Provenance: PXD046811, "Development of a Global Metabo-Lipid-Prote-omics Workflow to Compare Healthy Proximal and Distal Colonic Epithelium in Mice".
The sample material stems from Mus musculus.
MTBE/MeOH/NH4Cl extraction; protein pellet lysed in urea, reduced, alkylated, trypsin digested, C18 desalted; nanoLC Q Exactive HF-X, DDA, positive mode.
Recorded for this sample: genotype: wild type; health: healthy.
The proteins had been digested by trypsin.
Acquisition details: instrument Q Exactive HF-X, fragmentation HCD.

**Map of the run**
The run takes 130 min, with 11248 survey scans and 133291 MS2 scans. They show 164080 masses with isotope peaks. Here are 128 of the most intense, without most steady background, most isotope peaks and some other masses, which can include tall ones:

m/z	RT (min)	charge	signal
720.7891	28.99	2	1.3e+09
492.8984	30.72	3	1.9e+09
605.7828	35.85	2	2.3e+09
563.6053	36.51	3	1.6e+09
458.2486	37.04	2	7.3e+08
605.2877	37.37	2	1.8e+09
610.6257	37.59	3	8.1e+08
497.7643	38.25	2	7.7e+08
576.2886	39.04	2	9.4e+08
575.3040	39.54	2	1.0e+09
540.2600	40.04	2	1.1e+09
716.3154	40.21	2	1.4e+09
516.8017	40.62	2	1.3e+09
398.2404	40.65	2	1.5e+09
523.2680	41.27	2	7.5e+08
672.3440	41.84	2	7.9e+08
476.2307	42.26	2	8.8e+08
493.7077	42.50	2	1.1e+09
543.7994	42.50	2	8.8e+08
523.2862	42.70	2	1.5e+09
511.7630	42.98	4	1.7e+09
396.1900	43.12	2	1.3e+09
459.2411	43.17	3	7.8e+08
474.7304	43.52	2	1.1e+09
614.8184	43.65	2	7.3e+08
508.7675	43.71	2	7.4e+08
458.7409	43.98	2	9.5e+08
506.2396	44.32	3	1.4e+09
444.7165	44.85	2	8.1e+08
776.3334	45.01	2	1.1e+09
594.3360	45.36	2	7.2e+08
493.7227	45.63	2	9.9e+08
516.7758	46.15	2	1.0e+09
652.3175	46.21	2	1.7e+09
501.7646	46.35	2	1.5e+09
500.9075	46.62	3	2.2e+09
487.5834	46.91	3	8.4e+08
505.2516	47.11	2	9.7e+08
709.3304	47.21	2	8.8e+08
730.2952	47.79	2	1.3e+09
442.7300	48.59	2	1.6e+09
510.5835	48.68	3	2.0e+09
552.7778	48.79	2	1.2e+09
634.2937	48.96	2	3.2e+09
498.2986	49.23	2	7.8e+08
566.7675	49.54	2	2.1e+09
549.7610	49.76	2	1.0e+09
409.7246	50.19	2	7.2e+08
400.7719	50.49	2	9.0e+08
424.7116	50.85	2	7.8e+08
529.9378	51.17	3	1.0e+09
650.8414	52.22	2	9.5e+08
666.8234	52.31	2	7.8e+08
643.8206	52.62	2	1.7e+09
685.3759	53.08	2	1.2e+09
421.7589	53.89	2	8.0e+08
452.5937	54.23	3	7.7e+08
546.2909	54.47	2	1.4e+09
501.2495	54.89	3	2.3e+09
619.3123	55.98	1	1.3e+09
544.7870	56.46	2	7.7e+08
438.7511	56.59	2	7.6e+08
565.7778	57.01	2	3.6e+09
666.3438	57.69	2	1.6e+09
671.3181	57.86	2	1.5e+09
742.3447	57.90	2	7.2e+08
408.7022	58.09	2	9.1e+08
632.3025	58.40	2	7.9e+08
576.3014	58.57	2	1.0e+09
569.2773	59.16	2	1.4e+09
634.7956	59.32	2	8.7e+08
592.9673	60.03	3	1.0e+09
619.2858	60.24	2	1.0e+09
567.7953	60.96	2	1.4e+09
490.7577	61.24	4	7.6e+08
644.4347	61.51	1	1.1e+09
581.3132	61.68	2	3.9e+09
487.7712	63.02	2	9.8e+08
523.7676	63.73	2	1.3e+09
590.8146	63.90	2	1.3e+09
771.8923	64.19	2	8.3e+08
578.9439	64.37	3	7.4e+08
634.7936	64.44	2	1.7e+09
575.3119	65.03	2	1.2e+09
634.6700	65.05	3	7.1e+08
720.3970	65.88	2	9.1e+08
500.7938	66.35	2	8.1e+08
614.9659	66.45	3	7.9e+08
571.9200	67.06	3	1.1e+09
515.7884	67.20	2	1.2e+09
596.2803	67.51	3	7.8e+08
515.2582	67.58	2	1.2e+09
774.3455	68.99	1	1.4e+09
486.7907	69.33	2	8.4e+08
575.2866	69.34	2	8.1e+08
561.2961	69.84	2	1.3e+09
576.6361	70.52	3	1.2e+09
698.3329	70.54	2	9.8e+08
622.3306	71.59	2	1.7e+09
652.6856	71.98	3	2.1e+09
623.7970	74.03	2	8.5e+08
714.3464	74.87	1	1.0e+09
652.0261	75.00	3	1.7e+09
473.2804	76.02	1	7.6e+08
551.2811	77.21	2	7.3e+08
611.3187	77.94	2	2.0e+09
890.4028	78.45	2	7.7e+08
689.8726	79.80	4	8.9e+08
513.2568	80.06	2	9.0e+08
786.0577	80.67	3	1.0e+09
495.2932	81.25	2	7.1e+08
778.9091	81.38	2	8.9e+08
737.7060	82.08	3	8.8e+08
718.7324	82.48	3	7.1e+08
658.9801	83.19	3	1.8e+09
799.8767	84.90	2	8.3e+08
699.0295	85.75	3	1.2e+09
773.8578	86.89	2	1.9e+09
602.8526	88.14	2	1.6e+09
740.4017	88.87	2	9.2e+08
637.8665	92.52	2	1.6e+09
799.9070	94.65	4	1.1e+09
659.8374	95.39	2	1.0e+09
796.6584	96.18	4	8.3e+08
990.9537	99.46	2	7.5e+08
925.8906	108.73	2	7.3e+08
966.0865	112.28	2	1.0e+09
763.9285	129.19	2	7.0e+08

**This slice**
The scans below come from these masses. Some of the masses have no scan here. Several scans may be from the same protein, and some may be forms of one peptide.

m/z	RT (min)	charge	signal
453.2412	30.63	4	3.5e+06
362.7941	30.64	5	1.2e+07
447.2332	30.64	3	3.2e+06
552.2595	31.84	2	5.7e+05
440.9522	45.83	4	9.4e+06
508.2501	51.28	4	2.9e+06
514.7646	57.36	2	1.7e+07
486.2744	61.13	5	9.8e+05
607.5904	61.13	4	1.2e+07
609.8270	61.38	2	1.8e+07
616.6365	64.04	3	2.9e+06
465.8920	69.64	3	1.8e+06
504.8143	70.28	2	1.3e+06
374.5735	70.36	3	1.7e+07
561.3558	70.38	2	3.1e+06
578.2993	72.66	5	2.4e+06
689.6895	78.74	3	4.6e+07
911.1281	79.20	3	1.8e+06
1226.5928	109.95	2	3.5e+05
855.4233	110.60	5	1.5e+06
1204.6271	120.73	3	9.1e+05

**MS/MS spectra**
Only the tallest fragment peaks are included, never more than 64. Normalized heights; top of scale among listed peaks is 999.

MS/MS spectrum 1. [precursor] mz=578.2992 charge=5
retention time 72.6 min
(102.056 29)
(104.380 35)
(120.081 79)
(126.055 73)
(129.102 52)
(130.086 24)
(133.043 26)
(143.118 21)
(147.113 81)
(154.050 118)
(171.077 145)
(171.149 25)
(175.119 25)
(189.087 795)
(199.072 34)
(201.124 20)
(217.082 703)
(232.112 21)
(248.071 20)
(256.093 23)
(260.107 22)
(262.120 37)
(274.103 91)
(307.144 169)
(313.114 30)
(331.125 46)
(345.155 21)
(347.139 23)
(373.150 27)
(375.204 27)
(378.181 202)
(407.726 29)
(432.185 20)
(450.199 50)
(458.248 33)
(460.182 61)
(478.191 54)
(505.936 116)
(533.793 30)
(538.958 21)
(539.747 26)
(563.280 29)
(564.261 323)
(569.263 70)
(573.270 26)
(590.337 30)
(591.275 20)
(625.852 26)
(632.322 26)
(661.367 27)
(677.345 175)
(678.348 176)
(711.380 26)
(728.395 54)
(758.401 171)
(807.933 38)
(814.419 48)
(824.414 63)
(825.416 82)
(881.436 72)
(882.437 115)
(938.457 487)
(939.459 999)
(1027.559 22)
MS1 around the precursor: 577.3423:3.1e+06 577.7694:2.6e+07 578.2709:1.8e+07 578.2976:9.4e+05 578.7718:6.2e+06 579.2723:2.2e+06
Top hit: VAEGQTLDLSC[Carbamidomethyl]VVPGQAHAQVTWHKR
Probability: 0.50
Competing matches: none found
Peaks accounted for: 102.056 = imm E; 133.043 = imm C(cam); 143.118 = a2; 175.119 = y1; 505.936 = y13³⁺; 538.958 = y14³⁺; 758.401 = y13²⁺; 807.933 = y14²⁺
Likely also present: SEGGFIWAC[Carbamidomethyl]K, charge 2, m/z 577.77; its peaks: 147.113 = y1; 217.082 = b2; 274.103 = b3; 307.144 = y2; 331.125 = b4; 378.181 = y3; 478.191 = b5; 564.261 = y4; 591.275 = b6; 677.345 = y5; 824.414 = y6; 881.436 = y7; 938.457 = y8

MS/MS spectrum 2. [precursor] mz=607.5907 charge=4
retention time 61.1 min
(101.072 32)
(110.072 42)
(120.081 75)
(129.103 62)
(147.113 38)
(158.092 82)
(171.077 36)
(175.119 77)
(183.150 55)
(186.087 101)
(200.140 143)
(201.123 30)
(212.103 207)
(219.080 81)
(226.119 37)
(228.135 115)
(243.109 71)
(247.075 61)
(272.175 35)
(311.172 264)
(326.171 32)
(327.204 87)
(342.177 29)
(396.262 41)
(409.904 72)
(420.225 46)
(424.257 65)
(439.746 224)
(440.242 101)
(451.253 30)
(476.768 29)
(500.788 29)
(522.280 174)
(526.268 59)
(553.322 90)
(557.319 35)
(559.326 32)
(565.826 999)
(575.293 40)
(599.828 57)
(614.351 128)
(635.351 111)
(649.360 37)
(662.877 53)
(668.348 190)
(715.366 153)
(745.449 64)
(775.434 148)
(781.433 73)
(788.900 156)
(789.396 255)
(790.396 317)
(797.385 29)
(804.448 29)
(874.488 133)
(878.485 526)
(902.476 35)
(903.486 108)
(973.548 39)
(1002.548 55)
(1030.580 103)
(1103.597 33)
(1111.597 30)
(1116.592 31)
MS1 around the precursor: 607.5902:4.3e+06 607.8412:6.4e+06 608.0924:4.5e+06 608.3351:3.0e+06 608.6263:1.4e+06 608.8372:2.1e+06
Top hit: NLVLHTARPGAPPPQPLDLQHR
Probability: 0.99
Competing matches: none found
Peaks accounted for: 101.072 = imm Q; 110.072 = imm H; 158.092 = y1-NH3; 175.119 = y1; 200.140 = a2; 226.119 = int PQ; 228.135 = b2; 326.171 = int PLD; 327.204 = b3; 409.904 = b12³⁺; 420.225 = int PPPQ; 439.746 = y7²⁺; 553.322 = y4; 565.826 = b11²⁺; 614.351 = b12²⁺; 649.360 = y11²⁺; 662.877 = b13²⁺; 668.348 = y5; 775.434 = b15²⁺; 781.433 = y6; 878.485 = y7; 1103.597 = y9
Likely also present: NAGVEGSLIVEK, charge 2, m/z 608.33; its peaks: 147.113 = y1; 186.087 = b2; 243.109 = b3; 342.177 = b4; 745.449 = y7; 874.488 = y8; 1030.580 = y10

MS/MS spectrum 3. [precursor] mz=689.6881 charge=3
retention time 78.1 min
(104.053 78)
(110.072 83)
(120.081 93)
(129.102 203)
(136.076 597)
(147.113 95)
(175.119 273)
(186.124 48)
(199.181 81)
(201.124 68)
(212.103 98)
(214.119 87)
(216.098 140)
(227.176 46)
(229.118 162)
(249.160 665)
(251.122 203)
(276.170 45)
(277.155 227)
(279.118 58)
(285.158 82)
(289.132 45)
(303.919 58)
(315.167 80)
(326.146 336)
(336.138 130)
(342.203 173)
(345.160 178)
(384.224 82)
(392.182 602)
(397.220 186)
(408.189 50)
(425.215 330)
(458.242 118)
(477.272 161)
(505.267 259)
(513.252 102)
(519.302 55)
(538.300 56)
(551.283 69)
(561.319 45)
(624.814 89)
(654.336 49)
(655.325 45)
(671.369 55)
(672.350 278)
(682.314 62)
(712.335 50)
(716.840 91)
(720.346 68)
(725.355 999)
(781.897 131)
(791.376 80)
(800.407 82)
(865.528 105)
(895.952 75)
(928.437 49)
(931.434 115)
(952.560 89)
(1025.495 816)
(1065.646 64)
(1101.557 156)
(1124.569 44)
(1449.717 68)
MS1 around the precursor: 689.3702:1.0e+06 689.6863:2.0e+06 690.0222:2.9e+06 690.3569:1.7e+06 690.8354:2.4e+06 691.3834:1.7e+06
Top hit: YIDLIPNNVPHAATC[Carbamidomethyl]NVR
Probability: 0.99
Competing matches: none found
Peaks accounted for: 110.072 = imm H; 136.076 = imm Y; 175.119 = y1; 186.124 = int NV-CO; 199.181 = int LI-CO; 201.124 = int ID-CO; 212.103 = int PN; 214.119 = int NV; 227.176 = int LI; 229.118 = int ID; 249.160 = a2; 277.155 = b2; 326.146 = int PNN; 342.203 = int IDL; 392.182 = b3; 425.215 = int PNNV; 477.272 = a4; 505.267 = b4; 513.252 = y9²⁺; 716.840 = y13-NH3²⁺; 720.346 = y6; 725.355 = y13²⁺; 781.897 = y14²⁺; 791.376 = y7; 895.952 = y16²⁺; 928.437 = y8; 1025.495 = y9; 1124.569 = y10
Likely also present: SQVISPPLAQAIR, charge 2, m/z 690.41; its peaks: 216.098 = b2; 315.167 = b3; 865.528 = y8; 952.560 = y9; 1065.646 = y10

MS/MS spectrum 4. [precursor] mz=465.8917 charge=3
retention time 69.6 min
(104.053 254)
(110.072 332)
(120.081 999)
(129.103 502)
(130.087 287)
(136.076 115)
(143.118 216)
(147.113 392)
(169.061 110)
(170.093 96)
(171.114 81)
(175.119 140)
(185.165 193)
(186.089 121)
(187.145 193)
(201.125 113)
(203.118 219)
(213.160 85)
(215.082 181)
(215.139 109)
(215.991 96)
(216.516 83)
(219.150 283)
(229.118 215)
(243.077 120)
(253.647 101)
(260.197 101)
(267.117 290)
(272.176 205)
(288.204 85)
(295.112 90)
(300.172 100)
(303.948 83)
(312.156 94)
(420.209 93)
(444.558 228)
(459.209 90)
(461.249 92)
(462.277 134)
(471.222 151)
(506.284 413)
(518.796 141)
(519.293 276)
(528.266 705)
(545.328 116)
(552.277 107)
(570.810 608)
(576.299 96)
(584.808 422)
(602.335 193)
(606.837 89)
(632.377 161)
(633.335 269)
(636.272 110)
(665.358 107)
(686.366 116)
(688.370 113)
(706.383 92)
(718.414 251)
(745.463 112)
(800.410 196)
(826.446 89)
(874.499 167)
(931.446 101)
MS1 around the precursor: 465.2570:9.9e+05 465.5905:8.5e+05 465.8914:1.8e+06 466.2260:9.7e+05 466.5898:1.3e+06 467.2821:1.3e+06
Top hit: M[Oxidation]FGLMNSHAMLK
Probability: 0.98
Competing matches: none found
Peaks accounted for: 104.053 = imm M; 110.072 = imm H; 120.081 = imm F; 129.103 = y1-H2O; 130.087 = y1-NH3; 147.113 = y1; 260.197 = y2; 267.117 = a2; 295.112 = b2; 300.172 = y5²⁺; 444.558 = parent-CH4SO³⁺; 462.277 = y4; 686.366 = y6; 800.410 = y7; 931.446 = y8

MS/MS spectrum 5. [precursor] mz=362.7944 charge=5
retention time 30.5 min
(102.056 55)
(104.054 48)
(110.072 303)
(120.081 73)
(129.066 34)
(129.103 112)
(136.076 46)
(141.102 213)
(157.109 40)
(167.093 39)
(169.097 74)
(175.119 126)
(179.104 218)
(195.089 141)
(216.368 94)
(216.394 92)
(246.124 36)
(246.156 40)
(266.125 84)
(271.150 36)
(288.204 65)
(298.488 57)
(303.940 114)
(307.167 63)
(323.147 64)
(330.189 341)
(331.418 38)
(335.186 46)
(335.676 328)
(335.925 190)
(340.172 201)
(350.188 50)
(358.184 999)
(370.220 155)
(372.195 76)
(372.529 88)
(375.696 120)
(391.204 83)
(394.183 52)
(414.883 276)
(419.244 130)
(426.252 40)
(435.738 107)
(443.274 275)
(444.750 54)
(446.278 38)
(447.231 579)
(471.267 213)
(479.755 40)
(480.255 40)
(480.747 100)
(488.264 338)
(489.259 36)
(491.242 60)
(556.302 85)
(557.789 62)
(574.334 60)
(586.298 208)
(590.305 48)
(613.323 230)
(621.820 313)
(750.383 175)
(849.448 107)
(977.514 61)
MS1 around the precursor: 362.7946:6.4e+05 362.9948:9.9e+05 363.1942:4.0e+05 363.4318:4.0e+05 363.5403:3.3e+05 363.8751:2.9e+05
Top hit: RGGSLPAGHQVHGHMLR
Probability: 0.99
Competing matches: none found
Peaks accounted for: 104.054 = imm M; 110.072 = imm H; 129.066 = int AG; 141.102 = int PA-CO; 157.109 = y1-H2O; 167.093 = int GH-CO; 169.097 = int PA; 175.119 = y1; 195.089 = int GH; 266.125 = int HQ; 271.150 = b3; 288.204 = y2; 307.167 = y5²⁺; 323.147 = int GHQ; 330.189 = a4; 340.172 = b4-H2O; 358.184 = b4; 372.195 = y9³⁺; 372.529 = y9³⁺+i; 375.696 = y6²⁺; 391.204 = y10³⁺; 394.183 = int AGHQ; 414.883 = y11³⁺; 419.244 = y3; 443.274 = a5; 447.231 = y12³⁺; 471.267 = b5; 480.747 = y8-NH3²⁺; 489.259 = y8²⁺; 556.302 = y4; 557.789 = y9²⁺; 586.298 = y10²⁺; 590.305 = b12-H2O²⁺; 613.323 = y5; 621.820 = y11²⁺; 750.383 = y6; 849.448 = y7; 977.514 = y8

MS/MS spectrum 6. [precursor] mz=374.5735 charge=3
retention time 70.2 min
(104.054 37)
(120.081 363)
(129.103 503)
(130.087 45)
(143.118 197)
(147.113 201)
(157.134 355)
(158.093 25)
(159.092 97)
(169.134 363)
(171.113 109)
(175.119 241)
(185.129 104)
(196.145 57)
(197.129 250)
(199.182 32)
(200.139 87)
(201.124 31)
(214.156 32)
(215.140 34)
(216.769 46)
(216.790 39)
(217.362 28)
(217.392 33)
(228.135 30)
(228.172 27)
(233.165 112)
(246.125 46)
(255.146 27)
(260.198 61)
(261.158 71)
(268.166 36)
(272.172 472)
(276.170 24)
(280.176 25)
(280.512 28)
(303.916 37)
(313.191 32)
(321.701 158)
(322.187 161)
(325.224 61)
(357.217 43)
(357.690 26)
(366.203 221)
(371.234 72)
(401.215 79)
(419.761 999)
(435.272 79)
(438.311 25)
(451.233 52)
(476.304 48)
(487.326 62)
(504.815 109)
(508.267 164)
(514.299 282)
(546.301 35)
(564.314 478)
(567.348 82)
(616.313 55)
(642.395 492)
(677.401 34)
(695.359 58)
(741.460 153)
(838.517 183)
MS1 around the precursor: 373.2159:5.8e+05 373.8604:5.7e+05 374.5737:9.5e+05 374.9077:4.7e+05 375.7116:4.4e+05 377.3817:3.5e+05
Top hit: LGIPVKLEPR
Probability: 0.99
Competing matches: none found
Peaks accounted for: 143.118 = a2; 158.093 = y1-NH3; 169.134 = int PV-CO; 171.113 = b2; 175.119 = y1; 197.129 = int PV; 228.172 = int VK; 255.146 = y2-NH3; 268.166 = int GIP; 272.172 = y2; 280.176 = y7³⁺; 313.191 = y5-NH3²⁺; 321.701 = y5²⁺; 325.224 = int PVK; 371.234 = y6²⁺; 401.215 = y3; 419.761 = y7²⁺; 438.311 = int IPVK; 476.304 = y8²⁺; 504.815 = y9²⁺; 514.299 = y4; 567.348 = int PVKLE; 642.395 = y5; 741.460 = y6; 838.517 = y7

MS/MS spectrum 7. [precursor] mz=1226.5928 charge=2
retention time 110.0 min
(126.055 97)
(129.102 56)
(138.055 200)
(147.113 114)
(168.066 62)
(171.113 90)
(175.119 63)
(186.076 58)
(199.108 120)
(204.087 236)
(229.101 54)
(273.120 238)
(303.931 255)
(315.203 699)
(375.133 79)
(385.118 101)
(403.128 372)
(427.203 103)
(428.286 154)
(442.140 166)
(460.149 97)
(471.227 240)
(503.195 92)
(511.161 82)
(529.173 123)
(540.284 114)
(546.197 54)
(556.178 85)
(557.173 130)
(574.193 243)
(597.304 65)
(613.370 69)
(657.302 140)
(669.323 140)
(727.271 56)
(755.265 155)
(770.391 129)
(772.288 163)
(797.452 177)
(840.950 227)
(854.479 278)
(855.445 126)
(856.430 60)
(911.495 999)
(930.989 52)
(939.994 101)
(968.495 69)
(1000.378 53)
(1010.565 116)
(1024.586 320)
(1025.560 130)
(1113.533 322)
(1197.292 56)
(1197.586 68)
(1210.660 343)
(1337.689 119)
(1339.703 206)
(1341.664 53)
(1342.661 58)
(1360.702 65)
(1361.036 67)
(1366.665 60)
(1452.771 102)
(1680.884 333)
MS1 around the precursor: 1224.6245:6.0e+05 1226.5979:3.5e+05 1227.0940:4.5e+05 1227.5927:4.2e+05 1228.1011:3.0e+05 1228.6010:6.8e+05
Top hit: C[Pyro-carbamidomethyl]SATGNPTPMLEWIGGPSGQLPAK
Probability: 0.70
Competing matches: none found
Peaks accounted for: 129.102 = y1-H2O; 147.113 = y1; 171.113 = int IG; 199.108 = int PT; 229.101 = int PM; 273.120 = int TGN; 315.203 = y3; 375.133 = a4; 385.118 = b4-H2O; 403.128 = b4; 427.203 = int PTPM; 428.286 = y4; 442.140 = b5-H2O; 460.149 = b5; 471.227 = int PMLE; 540.284 = int PTPML; 546.197 = a6; 556.178 = b6-H2O; 557.173 = b6-NH3; 574.193 = b6; 613.370 = y6; 755.265 = b8-NH3; 770.391 = int PMLEWI; 772.288 = b8; 797.452 = y8; 840.950 = y16²⁺; 854.479 = y9; 911.495 = y10; 930.989 = y18-H2O²⁺; 939.994 = y18²⁺; 1000.378 = b10; 1024.586 = y11; 1210.660 = y12; 1339.703 = y13; 1452.771 = y14; 1680.884 = y16

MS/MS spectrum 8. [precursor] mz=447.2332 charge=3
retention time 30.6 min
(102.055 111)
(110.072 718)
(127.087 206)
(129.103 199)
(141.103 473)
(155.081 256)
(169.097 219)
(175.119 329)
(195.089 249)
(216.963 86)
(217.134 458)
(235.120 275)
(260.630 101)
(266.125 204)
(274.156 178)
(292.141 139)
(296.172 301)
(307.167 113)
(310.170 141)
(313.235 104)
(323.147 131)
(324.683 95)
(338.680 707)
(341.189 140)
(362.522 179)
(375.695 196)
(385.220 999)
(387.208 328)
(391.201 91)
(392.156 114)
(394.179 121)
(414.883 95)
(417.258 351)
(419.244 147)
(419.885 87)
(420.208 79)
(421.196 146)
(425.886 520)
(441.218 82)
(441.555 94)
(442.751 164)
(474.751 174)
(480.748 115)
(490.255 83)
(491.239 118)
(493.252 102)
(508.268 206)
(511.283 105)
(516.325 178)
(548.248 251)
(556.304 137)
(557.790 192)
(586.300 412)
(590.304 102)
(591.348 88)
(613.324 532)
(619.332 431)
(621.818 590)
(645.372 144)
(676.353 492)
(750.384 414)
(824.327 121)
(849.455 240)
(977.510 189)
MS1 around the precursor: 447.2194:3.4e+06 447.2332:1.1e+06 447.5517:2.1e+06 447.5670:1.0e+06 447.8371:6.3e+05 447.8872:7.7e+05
Compared with scan 5, the neutral mass is about 470.26 Da lighter. The two peak together, so the shorter may have broken off the longer in the ion source. Recurring here: scan 5's y6²⁺, y7, y8, y9²⁺, y10²⁺, y10³⁺, y11²⁺ and y11³⁺.
Top hit: PAGHQVHGHMLR
Probability: 0.99
Competing matches: none found
Peaks accounted for: 110.072 = imm H; 141.103 = a2; 169.097 = b2; 175.119 = y1; 266.125 = int AGH; 307.167 = y5²⁺; 323.147 = int GHQ; 375.695 = y6²⁺; 391.201 = y10³⁺; 414.883 = y11³⁺; 419.244 = y3; 441.555 = parent-NH3³⁺; 480.748 = y8-NH3²⁺; 491.239 = b5; 556.304 = y4; 557.790 = y9²⁺; 586.300 = y10²⁺; 590.304 = b6; 613.324 = y5; 621.818 = y11²⁺; 750.384 = y6; 849.455 = y7; 977.510 = y8

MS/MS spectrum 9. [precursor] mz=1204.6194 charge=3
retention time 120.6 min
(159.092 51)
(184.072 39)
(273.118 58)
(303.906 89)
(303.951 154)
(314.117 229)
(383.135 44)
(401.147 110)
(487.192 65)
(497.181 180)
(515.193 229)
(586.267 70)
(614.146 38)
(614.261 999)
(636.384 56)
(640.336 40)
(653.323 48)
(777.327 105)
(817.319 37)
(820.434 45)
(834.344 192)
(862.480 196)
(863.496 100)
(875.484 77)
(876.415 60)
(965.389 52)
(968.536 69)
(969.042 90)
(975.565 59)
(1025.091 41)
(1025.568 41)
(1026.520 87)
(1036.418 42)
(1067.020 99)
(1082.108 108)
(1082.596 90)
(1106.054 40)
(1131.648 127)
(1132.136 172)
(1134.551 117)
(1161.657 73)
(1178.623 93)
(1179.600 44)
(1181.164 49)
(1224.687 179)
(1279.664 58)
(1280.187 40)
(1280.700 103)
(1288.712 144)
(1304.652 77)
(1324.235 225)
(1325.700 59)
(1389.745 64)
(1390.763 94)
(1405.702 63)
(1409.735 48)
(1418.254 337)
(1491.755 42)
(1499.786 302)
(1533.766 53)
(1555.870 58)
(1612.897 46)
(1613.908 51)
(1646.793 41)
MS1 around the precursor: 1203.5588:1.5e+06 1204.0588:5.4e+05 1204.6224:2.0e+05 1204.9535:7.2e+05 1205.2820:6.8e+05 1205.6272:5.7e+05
Top hit: C[Pyro-carbamidomethyl]VASNVYGMAQSVVNLSVHGPPTVSVLPEGPVHVK
Probability: 0.70
Competing matches: none found
Peaks accounted for: 273.118 = int ASN; 314.117 = b3; 383.135 = b4-H2O; 401.147 = b4; 497.181 = b5-H2O; 515.193 = b5; 586.267 = a6; 614.261 = b6; 636.384 = y6; 777.327 = b7; 817.319 = b8-NH3; 834.344 = b8; 862.480 = y8; 875.484 = y17²⁺; 965.389 = b9; 968.536 = y19²⁺; 969.042 = y19²⁺+i; 975.565 = y9; 1025.091 = y20²⁺; 1036.418 = b10; 1082.108 = y21²⁺; 1131.648 = y22²⁺; 1161.657 = y11; 1181.164 = y23²⁺; 1224.687 = y24²⁺; 1280.187 = y25-NH3²⁺; 1288.712 = y25²⁺; 1324.235 = y26²⁺; 1389.745 = y27²⁺; 1409.735 = y28-NH3²⁺; 1418.254 = y28²⁺; 1499.786 = y29²⁺; 1555.870 = y15; 1612.897 = y16; 1613.908 = y16+i

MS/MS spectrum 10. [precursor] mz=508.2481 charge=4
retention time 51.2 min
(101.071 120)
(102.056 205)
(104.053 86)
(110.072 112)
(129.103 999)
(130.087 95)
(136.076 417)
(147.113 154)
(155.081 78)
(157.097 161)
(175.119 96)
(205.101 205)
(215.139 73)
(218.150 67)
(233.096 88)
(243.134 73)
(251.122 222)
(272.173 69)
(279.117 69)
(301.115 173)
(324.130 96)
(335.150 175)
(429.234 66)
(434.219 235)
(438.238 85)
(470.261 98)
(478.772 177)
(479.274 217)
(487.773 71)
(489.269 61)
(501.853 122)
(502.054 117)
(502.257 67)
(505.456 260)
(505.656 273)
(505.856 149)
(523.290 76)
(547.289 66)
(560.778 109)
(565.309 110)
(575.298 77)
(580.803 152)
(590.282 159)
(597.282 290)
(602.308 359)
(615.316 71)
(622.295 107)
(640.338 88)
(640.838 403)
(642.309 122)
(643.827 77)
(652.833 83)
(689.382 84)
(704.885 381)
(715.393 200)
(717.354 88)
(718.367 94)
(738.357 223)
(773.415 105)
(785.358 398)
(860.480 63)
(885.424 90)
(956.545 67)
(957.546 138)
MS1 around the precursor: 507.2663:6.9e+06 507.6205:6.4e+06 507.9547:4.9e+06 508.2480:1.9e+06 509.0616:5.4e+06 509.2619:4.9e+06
Top hit: LRLHHMSVADSGEYVC[Carbamidomethyl]R
Probability: 0.99
Competing matches: none found
Peaks accounted for: 102.056 = imm E; 104.053 = imm M; 110.072 = imm H; 136.076 = imm Y; 175.119 = y1; 335.150 = y2; 429.234 = b7-H2O²⁺; 434.219 = y3; 438.238 = b7²⁺; 478.772 = b8-H2O²⁺; 487.773 = b8²⁺; 523.290 = b9²⁺; 580.803 = b10²⁺; 597.282 = y4; 615.316 = b11-H2O²⁺; 643.827 = b12-H2O²⁺; 652.833 = b12²⁺; 717.354 = b13²⁺

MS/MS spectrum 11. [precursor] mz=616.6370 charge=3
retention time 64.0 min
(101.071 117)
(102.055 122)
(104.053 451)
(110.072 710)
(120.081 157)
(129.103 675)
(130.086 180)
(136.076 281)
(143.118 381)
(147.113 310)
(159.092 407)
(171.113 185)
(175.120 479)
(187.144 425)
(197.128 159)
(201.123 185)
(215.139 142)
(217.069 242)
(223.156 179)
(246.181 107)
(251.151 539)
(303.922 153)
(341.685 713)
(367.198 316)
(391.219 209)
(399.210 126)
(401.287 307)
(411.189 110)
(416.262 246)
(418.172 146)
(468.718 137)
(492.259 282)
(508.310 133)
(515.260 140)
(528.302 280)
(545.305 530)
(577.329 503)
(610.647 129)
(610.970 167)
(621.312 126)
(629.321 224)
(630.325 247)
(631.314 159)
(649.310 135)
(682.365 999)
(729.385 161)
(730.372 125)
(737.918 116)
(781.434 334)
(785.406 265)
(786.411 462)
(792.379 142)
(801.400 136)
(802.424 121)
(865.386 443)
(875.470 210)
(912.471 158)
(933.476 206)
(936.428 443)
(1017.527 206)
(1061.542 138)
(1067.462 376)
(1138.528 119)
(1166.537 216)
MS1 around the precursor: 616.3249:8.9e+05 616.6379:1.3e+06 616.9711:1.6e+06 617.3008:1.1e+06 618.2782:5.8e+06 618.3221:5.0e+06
Top hit: TRMPYTDAMVHEIQR
Probability: 0.99
Competing matches: none found
Peaks accounted for: 101.071 = imm Q; 102.055 = imm E; 104.053 = imm M; 110.072 = imm H; 136.076 = imm Y; 175.120 = y1; 341.685 = y5²⁺; 391.219 = y6²⁺; 416.262 = y3; 468.718 = b8²⁺; 492.259 = y8²⁺; 545.305 = y4; 649.310 = b5; 682.365 = y5; 781.434 = y6; 865.386 = b7; 912.471 = y7; 936.428 = b8; 1067.462 = b9; 1166.537 = b10

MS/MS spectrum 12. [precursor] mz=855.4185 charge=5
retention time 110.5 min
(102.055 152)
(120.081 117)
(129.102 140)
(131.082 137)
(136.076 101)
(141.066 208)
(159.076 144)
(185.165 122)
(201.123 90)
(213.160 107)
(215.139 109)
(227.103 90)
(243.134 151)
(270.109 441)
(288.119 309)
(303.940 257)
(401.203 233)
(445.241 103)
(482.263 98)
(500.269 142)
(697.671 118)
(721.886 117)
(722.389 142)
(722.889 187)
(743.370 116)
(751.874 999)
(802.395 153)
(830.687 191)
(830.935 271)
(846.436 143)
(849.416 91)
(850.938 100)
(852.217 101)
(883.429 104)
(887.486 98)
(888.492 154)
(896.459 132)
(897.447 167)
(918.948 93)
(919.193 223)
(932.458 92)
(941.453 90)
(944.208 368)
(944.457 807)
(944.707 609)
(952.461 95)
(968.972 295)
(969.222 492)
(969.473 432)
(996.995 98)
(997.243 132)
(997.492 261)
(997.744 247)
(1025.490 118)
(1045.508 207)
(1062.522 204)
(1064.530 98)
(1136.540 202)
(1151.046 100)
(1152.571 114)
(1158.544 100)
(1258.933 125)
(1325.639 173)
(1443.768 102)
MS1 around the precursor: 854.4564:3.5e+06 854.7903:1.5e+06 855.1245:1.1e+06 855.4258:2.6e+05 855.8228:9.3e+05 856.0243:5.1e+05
Top hit: GTELVTSLTSVLHDDKEFPNPEVFDPGHFLDENGNFKK
Probability: 0.90
Competing matches: none found
Peaks accounted for: 102.055 = imm E; 120.081 = imm F; 129.102 = y1-H2O; 131.082 = a2; 141.066 = b2-H2O; 159.076 = b2; 270.109 = b3-H2O; 288.119 = b3; 401.203 = b4; 482.263 = b5-H2O; 500.269 = b5; 743.370 = y13-NH3²⁺; 751.874 = y13²⁺; 932.458 = y16²⁺; 996.995 = y17²⁺; 1045.508 = y18²⁺; 1062.522 = y27³⁺; 1064.530 = y9; 1151.046 = y20²⁺

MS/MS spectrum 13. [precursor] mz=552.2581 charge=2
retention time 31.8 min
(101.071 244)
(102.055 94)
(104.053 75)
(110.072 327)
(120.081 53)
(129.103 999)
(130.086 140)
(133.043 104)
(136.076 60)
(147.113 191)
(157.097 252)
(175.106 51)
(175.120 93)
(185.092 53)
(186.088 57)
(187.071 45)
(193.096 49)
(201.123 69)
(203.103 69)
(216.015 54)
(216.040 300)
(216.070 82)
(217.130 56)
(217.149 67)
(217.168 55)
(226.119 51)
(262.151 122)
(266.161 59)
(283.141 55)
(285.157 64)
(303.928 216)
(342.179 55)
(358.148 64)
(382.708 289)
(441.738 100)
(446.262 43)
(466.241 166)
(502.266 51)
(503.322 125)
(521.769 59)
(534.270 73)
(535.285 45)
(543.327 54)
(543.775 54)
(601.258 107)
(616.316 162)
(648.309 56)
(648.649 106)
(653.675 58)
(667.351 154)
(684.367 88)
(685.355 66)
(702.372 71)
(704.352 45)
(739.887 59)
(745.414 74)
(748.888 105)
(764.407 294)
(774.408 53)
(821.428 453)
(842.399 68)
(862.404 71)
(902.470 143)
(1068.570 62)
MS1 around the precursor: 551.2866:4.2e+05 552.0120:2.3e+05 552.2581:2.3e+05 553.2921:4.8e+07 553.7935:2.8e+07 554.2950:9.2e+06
Top hit: unknown

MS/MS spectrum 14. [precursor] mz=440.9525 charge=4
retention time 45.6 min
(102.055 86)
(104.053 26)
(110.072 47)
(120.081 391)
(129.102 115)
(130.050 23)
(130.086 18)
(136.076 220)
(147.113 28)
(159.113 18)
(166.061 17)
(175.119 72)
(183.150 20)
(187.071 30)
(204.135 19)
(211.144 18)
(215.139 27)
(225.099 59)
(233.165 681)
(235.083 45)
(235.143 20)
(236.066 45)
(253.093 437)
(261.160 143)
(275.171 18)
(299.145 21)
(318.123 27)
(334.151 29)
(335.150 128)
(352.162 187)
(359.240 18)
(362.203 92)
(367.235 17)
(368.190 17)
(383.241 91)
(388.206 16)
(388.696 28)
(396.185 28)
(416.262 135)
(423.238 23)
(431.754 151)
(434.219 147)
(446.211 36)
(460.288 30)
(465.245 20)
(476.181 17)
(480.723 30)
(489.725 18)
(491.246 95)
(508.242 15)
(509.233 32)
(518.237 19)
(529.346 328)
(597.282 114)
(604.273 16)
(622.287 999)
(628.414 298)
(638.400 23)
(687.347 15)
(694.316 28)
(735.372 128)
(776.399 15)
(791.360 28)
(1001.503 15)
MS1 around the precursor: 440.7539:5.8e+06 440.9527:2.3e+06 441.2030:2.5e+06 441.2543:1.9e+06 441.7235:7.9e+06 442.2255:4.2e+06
Against scan 10, this peptide measures about 269.18 Da lighter. The peaks in common include that scan's y1, y2, y3 and y4. Shifted by that mass, divided by the ion's charge: scan 10's b9²⁺ to 388.696 (b7²⁺ here), b10²⁺ to 446.211 (b8²⁺ here), b12²⁺ to 518.237 (b10²⁺ here).
Top hit: LHHMSVADSGEYVC[Carbamidomethyl]R
Probability: 0.99
Competing matches: none found
Peaks accounted for: 102.055 = imm E; 104.053 = imm M; 110.072 = imm H; 136.076 = imm Y; 175.119 = y1; 299.145 = y4²⁺; 318.123 = y2-NH3; 335.150 = y2; 388.206 = b3; 388.696 = b7²⁺; 434.219 = y3; 446.211 = b8²⁺; 480.723 = b9-H2O²⁺; 489.725 = b9²⁺; 509.233 = b10-H2O²⁺; 518.237 = b10²⁺; 597.282 = y4; 687.347 = b6-H2O
Likely also present: DHVLGLAR, charge 2, m/z 440.75; its peaks: 253.093 = b2; 352.162 = b3; 359.240 = y3; 416.262 = y4; 465.245 = b4; 529.346 = y5; 628.414 = y6

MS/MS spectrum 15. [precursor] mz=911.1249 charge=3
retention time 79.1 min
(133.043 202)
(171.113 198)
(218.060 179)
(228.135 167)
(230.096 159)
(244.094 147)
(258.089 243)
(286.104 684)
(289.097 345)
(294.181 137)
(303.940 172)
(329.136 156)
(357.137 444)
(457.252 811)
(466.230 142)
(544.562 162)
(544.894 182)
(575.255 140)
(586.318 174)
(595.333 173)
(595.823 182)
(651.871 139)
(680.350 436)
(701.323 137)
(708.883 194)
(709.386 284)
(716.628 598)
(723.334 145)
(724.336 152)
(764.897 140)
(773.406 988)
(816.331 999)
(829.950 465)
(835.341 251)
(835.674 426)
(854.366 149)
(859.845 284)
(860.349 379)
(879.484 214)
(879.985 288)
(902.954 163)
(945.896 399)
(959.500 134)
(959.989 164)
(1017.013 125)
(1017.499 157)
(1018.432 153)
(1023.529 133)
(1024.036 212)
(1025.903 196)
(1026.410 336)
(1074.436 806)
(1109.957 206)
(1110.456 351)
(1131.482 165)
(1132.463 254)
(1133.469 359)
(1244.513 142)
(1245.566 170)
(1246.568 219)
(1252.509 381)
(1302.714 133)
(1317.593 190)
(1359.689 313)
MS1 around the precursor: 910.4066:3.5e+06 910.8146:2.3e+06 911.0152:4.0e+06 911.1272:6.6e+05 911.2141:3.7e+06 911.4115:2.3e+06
Top hit: VAEGQTLDLSC[Carbamidomethyl]VVPGQAHAQVTWHK
Probability: 0.60
Competing matches: none found
Peaks accounted for: 133.043 = imm C(cam); 171.113 = b2; 680.350 = y12²⁺; 902.954 = y16²⁺; 959.500 = y17²⁺; 1017.013 = y18²⁺; 1359.689 = y12
Likely also present: LNM[Oxidation]EAINYMAADGDFK, charge 2, m/z 909.90; its peaks: 228.135 = b2; 294.181 = y2; 466.230 = y4; 575.255 = b5; 723.334 = y7; 1131.482 = y10

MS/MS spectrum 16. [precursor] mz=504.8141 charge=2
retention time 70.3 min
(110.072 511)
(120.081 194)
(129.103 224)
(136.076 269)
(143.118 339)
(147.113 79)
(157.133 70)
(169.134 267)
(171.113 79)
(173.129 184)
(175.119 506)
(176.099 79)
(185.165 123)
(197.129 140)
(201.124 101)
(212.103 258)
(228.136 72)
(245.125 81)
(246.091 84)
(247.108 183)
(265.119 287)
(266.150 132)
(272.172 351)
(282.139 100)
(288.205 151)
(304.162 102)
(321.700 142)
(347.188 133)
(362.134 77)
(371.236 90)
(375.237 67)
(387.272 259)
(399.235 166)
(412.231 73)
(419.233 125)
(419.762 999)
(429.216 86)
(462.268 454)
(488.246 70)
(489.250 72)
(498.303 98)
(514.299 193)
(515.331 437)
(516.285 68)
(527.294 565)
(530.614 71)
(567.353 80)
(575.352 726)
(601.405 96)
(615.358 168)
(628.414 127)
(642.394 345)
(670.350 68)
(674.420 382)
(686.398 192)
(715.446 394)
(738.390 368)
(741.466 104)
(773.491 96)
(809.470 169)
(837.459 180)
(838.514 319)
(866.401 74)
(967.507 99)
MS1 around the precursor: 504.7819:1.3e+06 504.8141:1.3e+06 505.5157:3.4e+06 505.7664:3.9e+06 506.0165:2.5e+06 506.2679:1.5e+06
Against scan 6, this peptide measures about 113.09 Da lighter. The peaks in common include scan 6's y2, y4, y5, y5²⁺, y6, y6²⁺, y7 and y7²⁺.
Top hit: GIPVKLEPR
Probability: 0.99
Competing matches: none found
Peaks accounted for: 143.118 = a2; 171.113 = b2; 175.119 = y1; 272.172 = y2; 321.700 = y5²⁺; 371.236 = y6²⁺; 419.762 = y7²⁺; 514.299 = y4; 567.353 = int PVKLE; 642.394 = y5; 741.466 = y6; 838.514 = y7

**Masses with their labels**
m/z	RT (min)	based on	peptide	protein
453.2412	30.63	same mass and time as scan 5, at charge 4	RGGSLPAGHQVHGHMLR	Hspg2
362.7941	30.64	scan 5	RGGSLPAGHQVHGHMLR	Hspg2
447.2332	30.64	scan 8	PAGHQVHGHMLR	Hspg2
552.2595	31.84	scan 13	unlabelled	-
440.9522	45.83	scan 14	LHHMSVADSGEYVC[Carbamidomethyl]R	Hspg2
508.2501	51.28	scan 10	LRLHHMSVADSGEYVC[Carbamidomethyl]R	Hspg2
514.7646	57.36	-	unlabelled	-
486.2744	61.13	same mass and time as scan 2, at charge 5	NLVLHTARPGAPPPQPLDLQHR	Hspg2
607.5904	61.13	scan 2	NLVLHTARPGAPPPQPLDLQHR	Hspg2
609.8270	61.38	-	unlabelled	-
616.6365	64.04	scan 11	TRMPYTDAMVHEIQR	Cyp2c55
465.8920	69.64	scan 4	M[Oxidation]FGLMNSHAMLK	Hspg2
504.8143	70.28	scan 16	GIPVKLEPR	Hspg2
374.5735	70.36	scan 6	LGIPVKLEPR	Hspg2
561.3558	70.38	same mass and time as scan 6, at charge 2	LGIPVKLEPR	Hspg2
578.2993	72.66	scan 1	VAEGQTLDLSC[Carbamidomethyl]VVPGQAHAQVTWHKR (only a guess)	Hspg2, if the peptide is right
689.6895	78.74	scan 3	YIDLIPNNVPHAATC[Carbamidomethyl]NVR	Cyp2c55
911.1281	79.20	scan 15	VAEGQTLDLSC[Carbamidomethyl]VVPGQAHAQVTWHK (uncertain)	Hspg2, if the peptide is right
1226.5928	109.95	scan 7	C[Pyro-carbamidomethyl]SATGNPTPMLEWIGGPSGQLPAK (uncertain)	Hspg2, if the peptide is right
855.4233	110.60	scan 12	GTELVTSLTSVLHDDKEFPNPEVFDPGHFLDENGNFKK	Cyp2c55
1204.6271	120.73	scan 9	C[Pyro-carbamidomethyl]VASNVYGMAQSVVNLSVHGPPTVSVLPEGPVHVK (uncertain)	Hspg2, if the peptide is right

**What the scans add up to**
- Scans 2, 4, 5, 6, 8, 10, 14 and 16: 8 peptides of Basement membrane-specific heparan sulfate proteoglycan core protein (Hspg2, Q05793). These scans cover residues 2006-2022, 2185-2201, 2471-2492 and 3674-3695 of its 3707 residues. Scans 1, 7, 9 and 15 may belong here too.
- Scans 3, 11 and 12: 3 peptides of Cytochrome P450 2C55 (Cyp2c55, Q9D816). These scans cover residues 343-375 and 384-421 of its 490 residues.